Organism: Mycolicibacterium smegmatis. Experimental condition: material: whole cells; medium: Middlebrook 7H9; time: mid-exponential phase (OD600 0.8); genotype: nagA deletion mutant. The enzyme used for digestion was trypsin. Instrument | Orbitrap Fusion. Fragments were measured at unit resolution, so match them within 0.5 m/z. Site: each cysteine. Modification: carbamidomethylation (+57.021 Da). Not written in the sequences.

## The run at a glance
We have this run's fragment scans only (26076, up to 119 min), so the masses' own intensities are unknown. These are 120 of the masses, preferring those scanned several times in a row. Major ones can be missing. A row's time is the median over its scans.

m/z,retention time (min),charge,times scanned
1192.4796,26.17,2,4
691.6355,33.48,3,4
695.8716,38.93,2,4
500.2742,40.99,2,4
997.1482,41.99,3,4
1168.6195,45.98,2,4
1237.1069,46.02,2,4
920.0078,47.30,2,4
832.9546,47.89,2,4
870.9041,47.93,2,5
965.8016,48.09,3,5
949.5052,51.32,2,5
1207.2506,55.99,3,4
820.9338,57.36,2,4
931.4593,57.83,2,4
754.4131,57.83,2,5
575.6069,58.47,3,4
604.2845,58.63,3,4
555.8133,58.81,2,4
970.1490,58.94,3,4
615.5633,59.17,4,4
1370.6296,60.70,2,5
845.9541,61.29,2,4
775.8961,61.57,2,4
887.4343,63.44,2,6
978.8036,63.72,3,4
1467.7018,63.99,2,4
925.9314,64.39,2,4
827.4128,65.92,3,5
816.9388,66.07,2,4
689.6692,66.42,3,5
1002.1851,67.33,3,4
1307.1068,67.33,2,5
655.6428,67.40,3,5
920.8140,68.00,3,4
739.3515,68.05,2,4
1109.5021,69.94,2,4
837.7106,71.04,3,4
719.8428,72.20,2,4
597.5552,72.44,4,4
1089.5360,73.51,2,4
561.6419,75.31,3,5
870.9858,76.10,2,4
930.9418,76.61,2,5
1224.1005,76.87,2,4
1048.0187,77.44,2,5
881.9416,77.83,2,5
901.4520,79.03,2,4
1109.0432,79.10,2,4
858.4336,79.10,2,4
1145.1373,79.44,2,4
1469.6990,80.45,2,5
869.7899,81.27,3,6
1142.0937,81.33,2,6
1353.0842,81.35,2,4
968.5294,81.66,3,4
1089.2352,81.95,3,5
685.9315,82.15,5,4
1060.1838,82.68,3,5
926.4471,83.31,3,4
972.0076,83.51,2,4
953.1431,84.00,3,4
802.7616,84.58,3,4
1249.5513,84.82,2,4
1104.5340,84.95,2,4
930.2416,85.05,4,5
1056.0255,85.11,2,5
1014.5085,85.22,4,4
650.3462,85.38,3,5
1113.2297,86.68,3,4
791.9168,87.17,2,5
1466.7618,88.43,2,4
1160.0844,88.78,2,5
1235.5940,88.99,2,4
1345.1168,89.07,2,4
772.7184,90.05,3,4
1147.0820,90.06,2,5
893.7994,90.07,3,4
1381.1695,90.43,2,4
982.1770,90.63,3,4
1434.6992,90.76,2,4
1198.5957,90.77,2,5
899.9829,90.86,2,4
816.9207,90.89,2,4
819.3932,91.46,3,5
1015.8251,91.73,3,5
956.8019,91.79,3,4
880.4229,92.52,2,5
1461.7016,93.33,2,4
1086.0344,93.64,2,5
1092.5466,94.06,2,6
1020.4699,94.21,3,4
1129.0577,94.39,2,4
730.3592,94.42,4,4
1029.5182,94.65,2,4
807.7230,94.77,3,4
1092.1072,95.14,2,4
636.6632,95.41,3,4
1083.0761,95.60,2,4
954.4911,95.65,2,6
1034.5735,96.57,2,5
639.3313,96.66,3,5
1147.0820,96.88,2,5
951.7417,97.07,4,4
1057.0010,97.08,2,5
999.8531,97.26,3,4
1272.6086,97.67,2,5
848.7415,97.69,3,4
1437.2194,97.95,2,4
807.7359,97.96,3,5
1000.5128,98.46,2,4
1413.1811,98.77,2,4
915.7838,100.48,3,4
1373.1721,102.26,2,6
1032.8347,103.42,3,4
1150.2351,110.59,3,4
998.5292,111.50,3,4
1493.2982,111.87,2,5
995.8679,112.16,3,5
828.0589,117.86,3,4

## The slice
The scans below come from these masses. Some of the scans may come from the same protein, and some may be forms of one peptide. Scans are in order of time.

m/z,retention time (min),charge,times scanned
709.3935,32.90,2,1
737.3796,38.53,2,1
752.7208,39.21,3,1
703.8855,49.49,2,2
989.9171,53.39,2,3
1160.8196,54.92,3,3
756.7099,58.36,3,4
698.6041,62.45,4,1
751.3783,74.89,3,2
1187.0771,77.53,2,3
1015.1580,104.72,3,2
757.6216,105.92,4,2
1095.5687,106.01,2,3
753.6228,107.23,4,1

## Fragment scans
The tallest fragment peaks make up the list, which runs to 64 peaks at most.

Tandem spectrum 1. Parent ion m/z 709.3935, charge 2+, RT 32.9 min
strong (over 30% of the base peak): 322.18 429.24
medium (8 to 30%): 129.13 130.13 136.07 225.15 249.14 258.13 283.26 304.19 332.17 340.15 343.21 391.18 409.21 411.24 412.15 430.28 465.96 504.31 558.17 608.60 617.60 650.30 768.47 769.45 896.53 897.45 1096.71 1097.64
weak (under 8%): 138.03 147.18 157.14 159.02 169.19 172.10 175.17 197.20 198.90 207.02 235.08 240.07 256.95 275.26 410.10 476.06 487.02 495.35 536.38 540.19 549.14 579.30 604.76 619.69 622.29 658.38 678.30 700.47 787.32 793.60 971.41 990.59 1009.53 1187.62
Fragment ions:
* 147.18 = y(1)
* 275.26 = y(2)
* 332.17 = y(3)
* 429.24 = y(4)
* 558.17 = y(5)
* 768.47 = y(7)
* 896.53 = y(9)
* 1009.53 = y(10)
* 1096.71 = y(11)
* 617.60 = y(12)++
* 322.18 = b(3)
* 409.21 = b(4)
* 579.30 = b(6)
* 650.30 = b(7)
* 129.13 = y(1)-H2O
* 258.13 = y(2)-NH3
* 411.24 = y(4)-H2O
* 412.15 = y(4)-NH3
* 304.19 = b(3)-H2O
* 391.18 = b(4)-H2O
* 504.31 = b(5)-H2O
* 157.14 = a(2)
* 700.47 = precursor-H2O++
* 410.10 = b(4) isotope
* 430.28 = y(4) isotope
* 769.45 = y(7) isotope
* 897.45 = y(9) isotope
ID: ALHSIGAPLEPGQK
Reliability: confident, 99%
Protein: Phosphoenolpyruvate carboxykinase [GTP] (pckG, A0QP32)

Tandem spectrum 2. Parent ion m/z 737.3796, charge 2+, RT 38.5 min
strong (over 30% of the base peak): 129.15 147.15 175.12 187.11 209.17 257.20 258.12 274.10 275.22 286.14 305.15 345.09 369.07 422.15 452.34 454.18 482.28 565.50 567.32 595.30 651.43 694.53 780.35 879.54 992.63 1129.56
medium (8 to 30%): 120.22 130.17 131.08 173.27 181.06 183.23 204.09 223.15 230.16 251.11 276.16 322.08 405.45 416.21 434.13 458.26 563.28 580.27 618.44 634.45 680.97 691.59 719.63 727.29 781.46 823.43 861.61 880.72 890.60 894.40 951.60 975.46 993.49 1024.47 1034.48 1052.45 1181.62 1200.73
Fragment ions:
* 147.15 = y(1)
* 275.22 = y(2)
* 422.15 = y(3)
* 580.27 = y(5)
* 651.43 = y(6)
* 780.35 = y(7)
* 879.54 = y(8)
* 992.63 = y(9)
* 1129.56 = y(10)
* 565.50 = y(10)++
* 1200.73 = y(11)
* 680.97 = y(12)++
* 274.10 = b(2)
* 345.09 = b(3)
* 482.28 = b(4)
* 595.30 = b(5)
* 694.53 = b(6)
* 823.43 = b(7)
* 894.40 = b(8)
* 951.60 = b(9)
* 1052.45 = b(10)
* 129.15 = y(1)-H2O
* 257.20 = y(2)-H2O
* 563.28 = y(5)-NH3
* 634.45 = y(6)-NH3
* 975.46 = y(9)-NH3
* 1034.48 = b(10)-H2O
* 1181.62 = b(11)-H2O
* 120.22 = immonium F
* 781.46 = y(7) isotope
* 880.72 = y(8) isotope
* 993.49 = y(9) isotope
ID: LCAHLVEAGTFQK
Reliability: confident, 99%
Protein: Phosphoenolpyruvate carboxykinase [GTP] (pckG, A0QP32)

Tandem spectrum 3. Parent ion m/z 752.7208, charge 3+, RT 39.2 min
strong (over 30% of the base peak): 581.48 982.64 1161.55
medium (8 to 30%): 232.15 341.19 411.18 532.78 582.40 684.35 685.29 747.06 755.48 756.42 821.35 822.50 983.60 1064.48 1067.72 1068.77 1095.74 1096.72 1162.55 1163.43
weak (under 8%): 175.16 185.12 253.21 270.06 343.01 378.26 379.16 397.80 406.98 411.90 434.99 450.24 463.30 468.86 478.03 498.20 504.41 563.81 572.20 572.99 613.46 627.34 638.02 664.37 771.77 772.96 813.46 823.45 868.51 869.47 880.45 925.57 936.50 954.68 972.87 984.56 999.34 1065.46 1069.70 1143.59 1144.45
Fragment ions:
* 175.16 = y(1)
* 232.15 = y(2)
* 498.20 = y(4)
* 627.34 = y(5)
* 684.35 = y(6)
* 821.35 = y(7)
* 411.18 = y(7)++
* 936.50 = y(8)
* 468.86 = y(8)++
* 1064.48 = y(10)
* 532.78 = y(10)++
* 1161.55 = y(11)
* 581.48 = y(11)++
* 638.02 = y(12)++
* 613.46 = b(5)
* 755.48 = b(7)
* 378.26 = b(7)++
* 868.51 = b(8)
* 925.57 = b(9)
* 982.64 = b(10)
* 1095.74 = b(11)
* 253.21 = b(2)-NH3
* 1067.72 = a(11)
* 747.06 = precursor-H2O+++
* 685.29 = y(6) isotope
* 756.42 = b(7) isotope
* 869.47 = b(8) isotope
* 983.60 = b(10) isotope
* 1065.46 = y(10) isotope
* 1096.72 = b(11) isotope
* 1162.55 = y(11) isotope
ID: IRETIAALGGLPGADHGEHEGR
Reliability: confident, 99%
Protein: FHA domain containing protein (MSMEI_1595, I7FGU0)

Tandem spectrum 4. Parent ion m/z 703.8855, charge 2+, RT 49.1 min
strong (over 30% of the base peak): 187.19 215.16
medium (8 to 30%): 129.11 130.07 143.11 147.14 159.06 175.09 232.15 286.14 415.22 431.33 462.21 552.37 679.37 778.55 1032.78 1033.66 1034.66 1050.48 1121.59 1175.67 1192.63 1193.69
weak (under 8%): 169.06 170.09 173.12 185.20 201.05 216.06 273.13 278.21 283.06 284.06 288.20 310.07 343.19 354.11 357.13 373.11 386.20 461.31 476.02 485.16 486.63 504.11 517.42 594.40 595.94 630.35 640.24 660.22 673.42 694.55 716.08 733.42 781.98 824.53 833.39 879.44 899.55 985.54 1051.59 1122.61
Fragment ions:
* 147.14 = y(1)
* 431.33 = y(4)
* 679.37 = y(6)
* 778.55 = y(7)
* 879.44 = y(8)
* 1050.48 = y(10)
* 1121.59 = y(11)
* 1192.63 = y(12)
* 215.16 = b(2)
* 286.14 = b(3)
* 357.13 = b(4)
* 129.11 = y(1)-H2O
* 130.07 = y(1)-NH3
* 201.05 = y(2)-NH3
* 552.37 = y(11)-H2O++
* 1175.67 = y(12)-NH3
* 187.19 = a(2)
* 386.20 = a(5)
* 1051.59 = y(10) isotope
* 1122.61 = y(11) isotope
* 1193.69 = y(12) isotope
ID: TIAAGNTVFTNVAK
Reliability: confident, 99%
Protein: Phosphoenolpyruvate carboxykinase [GTP] (pckG, A0QP32)

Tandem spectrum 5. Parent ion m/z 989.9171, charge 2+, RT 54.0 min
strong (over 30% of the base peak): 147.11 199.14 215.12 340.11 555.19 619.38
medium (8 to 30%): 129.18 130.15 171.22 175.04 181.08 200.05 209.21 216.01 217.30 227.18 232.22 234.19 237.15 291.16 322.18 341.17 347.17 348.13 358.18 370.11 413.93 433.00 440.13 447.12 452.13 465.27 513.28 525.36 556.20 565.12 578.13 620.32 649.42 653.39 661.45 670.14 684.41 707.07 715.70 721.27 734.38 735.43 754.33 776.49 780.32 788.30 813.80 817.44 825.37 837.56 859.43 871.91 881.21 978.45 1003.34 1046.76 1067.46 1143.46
Fragment ions:
* 175.04 = y(1)
* 322.18 = y(2)
* 619.38 = y(5)
* 734.38 = y(6)
* 1067.46 = y(8)
* 358.18 = b(3)
* 684.41 = b(7)
* 340.11 = b(3)-H2O
* 780.32 = b(8)-H2O
* 215.12 = a(2)
* 620.32 = y(5) isotope
ID: EIDAGPTNNWM(+15.99)DPAEM(+15.99)R
Reliability: confident, 99%
Protein: Phosphoenolpyruvate carboxykinase [GTP] (pckG, A0QP32)

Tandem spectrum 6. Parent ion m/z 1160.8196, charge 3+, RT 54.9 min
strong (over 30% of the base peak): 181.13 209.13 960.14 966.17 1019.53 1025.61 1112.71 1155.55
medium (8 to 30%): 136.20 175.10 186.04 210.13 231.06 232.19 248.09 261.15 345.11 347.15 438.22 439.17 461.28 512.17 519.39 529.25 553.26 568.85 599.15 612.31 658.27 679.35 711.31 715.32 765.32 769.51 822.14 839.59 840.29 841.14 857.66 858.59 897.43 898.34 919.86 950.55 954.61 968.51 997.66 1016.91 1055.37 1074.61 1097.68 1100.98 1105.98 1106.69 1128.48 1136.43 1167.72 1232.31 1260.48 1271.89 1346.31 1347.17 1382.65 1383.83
Fragment ions:
* 261.15 = y(3)
* 1019.53 = y(11)
* 209.13 = b(2)
* 438.22 = b(5)
* 553.26 = b(6)
* 711.31 = b(8)
* 840.29 = b(9)
* 897.43 = b(10)
* 968.51 = b(11)
* 1055.37 = b(12)
* 1382.65 = b(15)
* 765.32 = b(16)++
* 1260.48 = b(25)++
* 1346.31 = b(27)++
* 960.14 = b(29)+++
* 997.66 = b(30)+++
* 715.32 = y(7)-H2O
* 248.09 = b(3)-H2O
* 1136.43 = b(13)-H2O
* 1025.61 = b(21)-H2O++
* 181.13 = a(2)
* 841.14 = b(9) isotope
ID: HAGGDDSAEGASVIDFAQHDSQHEGGDGELTENAG
Reliability: fairly confident, 90%
Protein: FHA domain containing protein (MSMEI_1595, I7FGU0)

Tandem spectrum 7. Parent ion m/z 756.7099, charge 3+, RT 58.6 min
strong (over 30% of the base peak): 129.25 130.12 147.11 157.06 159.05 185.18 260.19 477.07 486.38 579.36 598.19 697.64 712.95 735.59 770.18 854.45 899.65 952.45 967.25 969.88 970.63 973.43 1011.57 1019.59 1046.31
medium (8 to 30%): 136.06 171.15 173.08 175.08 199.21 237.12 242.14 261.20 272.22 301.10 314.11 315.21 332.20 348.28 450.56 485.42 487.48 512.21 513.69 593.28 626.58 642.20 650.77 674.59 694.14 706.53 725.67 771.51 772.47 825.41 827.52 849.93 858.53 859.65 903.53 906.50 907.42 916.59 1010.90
Fragment ions:
* 147.11 = y(1)
* 260.19 = y(2)
* 486.38 = y(4)
* 899.65 = y(7)
* 970.63 = y(8)
* 854.45 = y(14)++
* 185.18 = b(2)
* 272.22 = b(3)
* 593.28 = b(11)++
* 157.06 = a(2)
* 159.05 = immonium W
ID: IASAM(+15.99)AHDEGWLAEHM(+15.99)LILK
Reliability: confident, 99%
Protein: Phosphoenolpyruvate carboxykinase [GTP] (pckG, A0QP32)

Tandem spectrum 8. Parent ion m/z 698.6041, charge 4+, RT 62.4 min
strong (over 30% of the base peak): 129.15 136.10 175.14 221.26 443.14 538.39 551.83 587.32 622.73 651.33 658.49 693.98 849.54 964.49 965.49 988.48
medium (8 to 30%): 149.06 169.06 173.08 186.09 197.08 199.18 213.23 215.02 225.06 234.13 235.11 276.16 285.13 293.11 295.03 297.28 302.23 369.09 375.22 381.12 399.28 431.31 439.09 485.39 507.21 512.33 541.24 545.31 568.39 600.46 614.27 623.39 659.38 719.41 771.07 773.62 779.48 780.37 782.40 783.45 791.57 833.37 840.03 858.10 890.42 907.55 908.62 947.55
Fragment ions:
* 175.14 = y(1)
* 276.16 = y(2)
* 375.22 = y(3)
* 538.39 = y(4)
* 651.33 = y(5)
* 779.48 = y(6)
* 907.55 = y(7)
* 964.49 = y(8)
* 782.40 = y(23)+++
* 285.13 = b(2)
* 551.83 = b(9)++
* 587.32 = b(10)++
* 622.73 = b(11)++
* 658.49 = b(12)++
* 693.98 = b(13)++
* 771.07 = b(15)++
* 858.10 = b(17)++
* 545.31 = b(4)-H2O
* 947.55 = y(8)-NH3 or b(8)-H2O
* 136.10 = immonium Y
ID: QRYDSLMAHAAAAPGSSLGQQIYVTR
Reliability: confident, 99%
Protein: FHA domain containing protein (MSMEI_1595, I7FGU0)

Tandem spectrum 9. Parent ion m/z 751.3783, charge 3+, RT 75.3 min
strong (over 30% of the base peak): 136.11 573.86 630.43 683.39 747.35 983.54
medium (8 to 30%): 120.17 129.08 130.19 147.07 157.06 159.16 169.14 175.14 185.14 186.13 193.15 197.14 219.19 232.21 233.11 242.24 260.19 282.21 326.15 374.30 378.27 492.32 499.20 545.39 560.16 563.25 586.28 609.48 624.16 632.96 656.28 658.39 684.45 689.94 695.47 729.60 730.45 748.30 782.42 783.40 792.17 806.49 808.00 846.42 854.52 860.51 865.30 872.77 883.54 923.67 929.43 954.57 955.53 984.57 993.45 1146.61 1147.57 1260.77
Against scan 7, this peptide measures about 15.99 Da lighter. Shared peaks include that scan's b(2), y(1) and y(2). Shifted by that mass, divided by the ion's charge: scan 7's y(7) to 883.54, y(8) to 954.57, y(14)++ to 846.42.
Fragment ions:
* 147.07 = y(1)
* 260.19 = y(2)
* 883.54 = y(7)
* 954.57 = y(8)
* 656.28 = y(11)++
* 846.42 = y(14)++
* 955.53 = y(16)++
* 185.14 = b(2)
* 129.08 = y(1)-H2O
* 242.24 = y(2)-H2O
* 157.06 = a(2)
* 159.16 = immonium W
ID: IASAM(+15.99)AHDEGWLAEHMLILK
Reliability: leaning, 80%
Also possible: IASAMAHDEGWLAEHM(+15.99)LILK (doubtful, 10%)
The site of the modification is ambiguous.
Protein: Phosphoenolpyruvate carboxykinase [GTP] (pckG, A0QP32)

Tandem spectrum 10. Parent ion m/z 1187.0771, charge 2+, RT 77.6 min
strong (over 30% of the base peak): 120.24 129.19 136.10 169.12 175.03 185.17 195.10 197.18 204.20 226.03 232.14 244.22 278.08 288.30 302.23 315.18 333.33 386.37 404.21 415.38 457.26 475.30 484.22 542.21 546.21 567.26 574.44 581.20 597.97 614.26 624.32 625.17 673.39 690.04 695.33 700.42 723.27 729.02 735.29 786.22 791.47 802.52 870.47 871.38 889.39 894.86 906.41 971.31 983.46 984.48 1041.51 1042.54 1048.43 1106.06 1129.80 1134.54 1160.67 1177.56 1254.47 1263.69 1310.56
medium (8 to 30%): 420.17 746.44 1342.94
Fragment ions:
* 204.20 = y(2)
* 333.33 = y(3)
* 404.21 = y(4)
* 475.30 = y(5)
* 546.21 = y(6)
* 1048.43 = y(11)
* 1129.80 = y(22)++
* 302.23 = b(2)
* 567.26 = b(4)
* 624.32 = b(5)
* 723.27 = b(6)
* 870.47 = b(7)
* 983.46 = b(8)
* 120.24 = immonium F
* 625.17 = b(5) isotope
ID: DWQHGVFIGATLGSEQTAAAEGK
Reliability: confident, 99%
Protein: Phosphoenolpyruvate carboxykinase [GTP] (pckG, A0QP32)

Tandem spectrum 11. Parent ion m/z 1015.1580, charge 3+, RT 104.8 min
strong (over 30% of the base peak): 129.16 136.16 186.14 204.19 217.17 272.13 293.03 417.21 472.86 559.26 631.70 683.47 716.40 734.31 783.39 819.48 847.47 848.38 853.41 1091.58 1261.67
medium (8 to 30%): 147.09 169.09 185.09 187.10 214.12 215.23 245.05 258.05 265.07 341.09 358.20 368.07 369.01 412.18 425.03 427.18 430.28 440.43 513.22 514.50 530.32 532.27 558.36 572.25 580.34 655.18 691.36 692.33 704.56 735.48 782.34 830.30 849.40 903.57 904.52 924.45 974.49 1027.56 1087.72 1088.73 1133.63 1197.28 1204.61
Fragment ions:
* 147.09 = y(1)
* 204.19 = y(2)
* 417.21 = y(4)
* 530.32 = y(5)
* 716.40 = y(6)
* 853.41 = y(7)
* 924.45 = y(8)
* 272.13 = b(2)
* 185.09 = b(3)++
* 734.31 = b(6)
* 847.47 = b(7)
* 472.86 = b(8)++
* 1091.58 = b(9)
* 1204.61 = b(10)
* 1261.67 = b(11)
* 819.48 = b(14)++
* 186.14 = y(2)-H2O
* 830.30 = b(7)-NH3
* 129.16 = a(1)
* 136.16 = immonium Y
* 848.38 = b(7) isotope
ID: RDPM(+15.99)AM(+15.99)LPFLGYNVGDYFAHWINVGK
Reliability: confident, 99%
Protein: Phosphoenolpyruvate carboxykinase [GTP] (pckG, A0QP32)

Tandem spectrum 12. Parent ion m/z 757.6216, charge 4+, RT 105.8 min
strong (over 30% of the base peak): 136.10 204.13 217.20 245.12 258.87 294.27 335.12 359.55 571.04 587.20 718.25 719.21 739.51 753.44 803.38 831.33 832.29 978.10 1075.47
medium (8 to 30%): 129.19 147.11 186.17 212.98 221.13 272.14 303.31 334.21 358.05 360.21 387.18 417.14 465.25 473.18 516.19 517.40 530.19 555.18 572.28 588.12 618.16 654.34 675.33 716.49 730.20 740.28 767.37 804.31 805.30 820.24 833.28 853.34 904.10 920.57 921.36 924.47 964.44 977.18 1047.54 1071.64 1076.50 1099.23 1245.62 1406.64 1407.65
Compared with scan 11, this peptide measures about 15.99 Da lighter. Shared peaks include scan 11's b(2), y(1), y(2), y(4), y(5), y(6), y(7) and y(8). Moved by the same mass: that scan's b(6) to 718.25, b(7) to 831.33, b(9) to 1075.47, b(11) to 1245.62.
Fragment ions:
* 147.11 = y(1)
* 204.13 = y(2)
* 417.14 = y(4)
* 530.19 = y(5)
* 716.49 = y(6)
* 853.34 = y(7)
* 924.47 = y(8)
* 1071.64 = y(9)
* 675.33 = y(11)++
* 1406.64 = y(12)
* 920.57 = y(16)++
* 977.18 = y(17)++
* 1099.23 = y(19)++
* 272.14 = b(2)
* 516.19 = b(4)
* 258.87 = b(4)++
* 587.20 = b(5)
* 294.27 = b(5)++
* 718.25 = b(6)
* 359.55 = b(6)++
* 831.33 = b(7)
* 1075.47 = b(9)
* 1245.62 = b(11)
* 136.10 = immonium Y
* 588.12 = b(5) isotope
* 719.21 = b(6) isotope
* 832.29 = b(7) isotope
* 1076.50 = b(9) isotope
ID: RDPM(+15.99)AMLPFLGYNVGDYFAHWINVGK
Reliability: fairly confident, 95%
Protein: Phosphoenolpyruvate carboxykinase [GTP] (pckG, A0QP32)

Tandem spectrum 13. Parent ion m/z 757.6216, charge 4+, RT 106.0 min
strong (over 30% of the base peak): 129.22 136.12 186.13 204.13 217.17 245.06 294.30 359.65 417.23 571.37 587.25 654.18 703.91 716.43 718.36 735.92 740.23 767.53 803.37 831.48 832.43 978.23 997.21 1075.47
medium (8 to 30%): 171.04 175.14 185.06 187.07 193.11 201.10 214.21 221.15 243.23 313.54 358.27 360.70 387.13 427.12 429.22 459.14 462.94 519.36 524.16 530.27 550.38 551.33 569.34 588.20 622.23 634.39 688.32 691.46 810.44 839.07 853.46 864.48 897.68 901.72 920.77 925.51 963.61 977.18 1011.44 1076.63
Same precursor as scan 12 and at about the same time. The peaks in common include that scan's b(9), y(2), y(4), y(5), y(6), y(7), y(16)++ and y(17)++.
Fragment ions:
* 204.13 = y(2)
* 417.23 = y(4)
* 530.27 = y(5)
* 716.43 = y(6)
* 853.46 = y(7)
* 462.94 = y(8)++
* 703.91 = y(12)++
* 810.44 = y(14)++
* 920.77 = y(16)++
* 977.18 = y(17)++
* 185.06 = b(3)++
* 587.25 = b(5)
* 294.30 = b(5)++
* 718.36 = b(6)
* 359.65 = b(6)++
* 831.48 = b(7)
* 1075.47 = b(9)
* 897.68 = b(16)++
* 186.13 = y(2)-H2O
* 569.34 = b(5)-H2O
* 129.22 = a(1) or y(1)-H2O
* 136.12 = immonium Y
* 588.20 = b(5) isotope
* 832.43 = b(7) isotope
* 1076.63 = b(9) isotope
ID: RDPM(+15.99)AMLPFLGYNVGDYFAHWINVGK
Reliability: leaning, 75%
Also possible: RDPMAM(+15.99)LPFLGYNVGDYFAHWINVGK (doubtful, 25%)
The site of the modification is ambiguous.
Protein: Phosphoenolpyruvate carboxykinase [GTP] (pckG, A0QP32)

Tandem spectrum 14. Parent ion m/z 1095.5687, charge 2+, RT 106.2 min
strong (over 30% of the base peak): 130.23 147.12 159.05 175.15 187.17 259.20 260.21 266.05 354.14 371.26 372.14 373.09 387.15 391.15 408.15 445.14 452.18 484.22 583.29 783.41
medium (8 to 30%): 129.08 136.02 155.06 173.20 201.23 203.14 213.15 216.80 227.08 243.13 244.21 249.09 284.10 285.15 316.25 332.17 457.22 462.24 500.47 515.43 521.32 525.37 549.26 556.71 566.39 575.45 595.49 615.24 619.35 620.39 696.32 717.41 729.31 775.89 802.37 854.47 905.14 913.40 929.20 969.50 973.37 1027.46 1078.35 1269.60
Fragment ions:
* 175.15 = y(1)
* 387.15 = y(3)
* 729.31 = y(6)
* 929.20 = y(8)
* 266.05 = b(2)
* 549.26 = b(5)
* 249.09 = b(2)-NH3
* 408.15 = a(4)
* 521.32 = a(5)
* 159.05 = immonium W
ID: HQGLLAWVQEVAELTQPDR
Reliability: fairly confident, 90%
Protein: Phosphoenolpyruvate carboxykinase [GTP] (pckG, A0QP32)

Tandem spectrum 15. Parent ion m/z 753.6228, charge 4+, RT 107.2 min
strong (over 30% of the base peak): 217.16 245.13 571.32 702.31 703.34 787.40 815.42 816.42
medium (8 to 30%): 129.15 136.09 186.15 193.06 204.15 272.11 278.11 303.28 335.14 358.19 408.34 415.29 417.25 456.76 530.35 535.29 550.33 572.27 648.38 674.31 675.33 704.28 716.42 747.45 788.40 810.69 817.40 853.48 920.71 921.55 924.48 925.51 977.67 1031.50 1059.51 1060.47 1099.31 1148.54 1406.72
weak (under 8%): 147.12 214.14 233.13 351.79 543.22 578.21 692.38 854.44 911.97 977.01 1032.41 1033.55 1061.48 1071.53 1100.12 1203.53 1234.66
Against scan 12, the neutral mass is about 16.00 Da lighter. Shared peaks include scan 12's y(5), y(6), y(7), y(8), y(12), y(16)++, y(17)++ and y(19)++. Shifted by that mass, divided by the ion's charge: scan 12's b(5) to 571.32, b(6) to 702.31, b(6)++ to 351.79, b(7) to 815.42, b(9) to 1059.51.
Fragment ions:
* 147.12 = y(1)
* 204.15 = y(2)
* 303.28 = y(3)
* 417.25 = y(4)
* 530.35 = y(5)
* 716.42 = y(6)
* 853.48 = y(7)
* 924.48 = y(8)
* 1234.66 = y(10)
* 1406.72 = y(12)
* 810.69 = y(14)++
* 920.71 = y(16)++
* 977.01 = y(17)++
* 1099.31 = y(19)++
* 272.11 = b(2)
* 571.32 = b(5)
* 702.31 = b(6)
* 351.79 = b(6)++
* 815.42 = b(7)
* 408.34 = b(7)++
* 456.76 = b(8)++
* 1059.51 = b(9)
* 1148.54 = b(20)++
* 186.15 = y(2)-H2O
* 543.22 = a(5)
* 674.31 = a(6)
* 787.40 = a(7)
* 1031.50 = a(9)
* 129.15 = a(1) or y(1)-H2O
* 136.09 = immonium Y
* 572.27 = b(5) isotope
* 703.34 = b(6) isotope
* 816.42 = b(7) isotope
* 854.44 = y(7) isotope
* 1060.47 = b(9) isotope
ID: RDPMAMLPFLGYNVGDYFAHWINVGK
Reliability: confident, 99%
Protein: Phosphoenolpyruvate carboxykinase [GTP] (pckG, A0QP32)

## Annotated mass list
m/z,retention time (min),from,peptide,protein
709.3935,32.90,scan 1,ALHSIGAPLEPGQK,pckG
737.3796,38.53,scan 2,LCAHLVEAGTFQK,pckG
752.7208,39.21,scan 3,IRETIAALGGLPGADHGEHEGR,FHA domain containing protein (I7FGU0)
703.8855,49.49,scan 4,TIAAGNTVFTNVAK,pckG
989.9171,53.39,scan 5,EIDAGPTNNWM(+15.99)DPAEM(+15.99)R,pckG
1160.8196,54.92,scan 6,HAGGDDSAEGASVIDFAQHDSQHEGGDGELTENAG,FHA domain containing protein (I7FGU0)
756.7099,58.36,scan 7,IASAM(+15.99)AHDEGWLAEHM(+15.99)LILK,pckG
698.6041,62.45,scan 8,QRYDSLMAHAAAAPGSSLGQQIYVTR,FHA domain containing protein (I7FGU0)
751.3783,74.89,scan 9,IASAM(+15.99)AHDEGWLAEHMLILK (site uncertain),pckG
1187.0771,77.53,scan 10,DWQHGVFIGATLGSEQTAAAEGK,pckG
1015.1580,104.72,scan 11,RDPM(+15.99)AM(+15.99)LPFLGYNVGDYFAHWINVGK,pckG
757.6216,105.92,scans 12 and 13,RDPM(+15.99)AMLPFLGYNVGDYFAHWINVGK,pckG
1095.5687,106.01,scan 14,HQGLLAWVQEVAELTQPDR,pckG
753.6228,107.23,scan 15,RDPMAMLPFLGYNVGDYFAHWINVGK,pckG

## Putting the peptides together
- Scans 1, 2, 4, 5, 7, 9, 10, 11, 12, 13, 14 and 15: 8 peptides of Phosphoenolpyruvate carboxykinase [GTP] (pckG, A0QP32). These scans cover residues 16-34, 48-60, 93-109, 179-192, 235-254, 335-348, 432-454 and 460-485 of its 608 residues.
- Scans 3, 6 and 8: 3 peptides of FHA domain containing protein (MSMEI_1595, I7FGU0). These scans cover residues 80-105 and 143-199 of its 199 residues.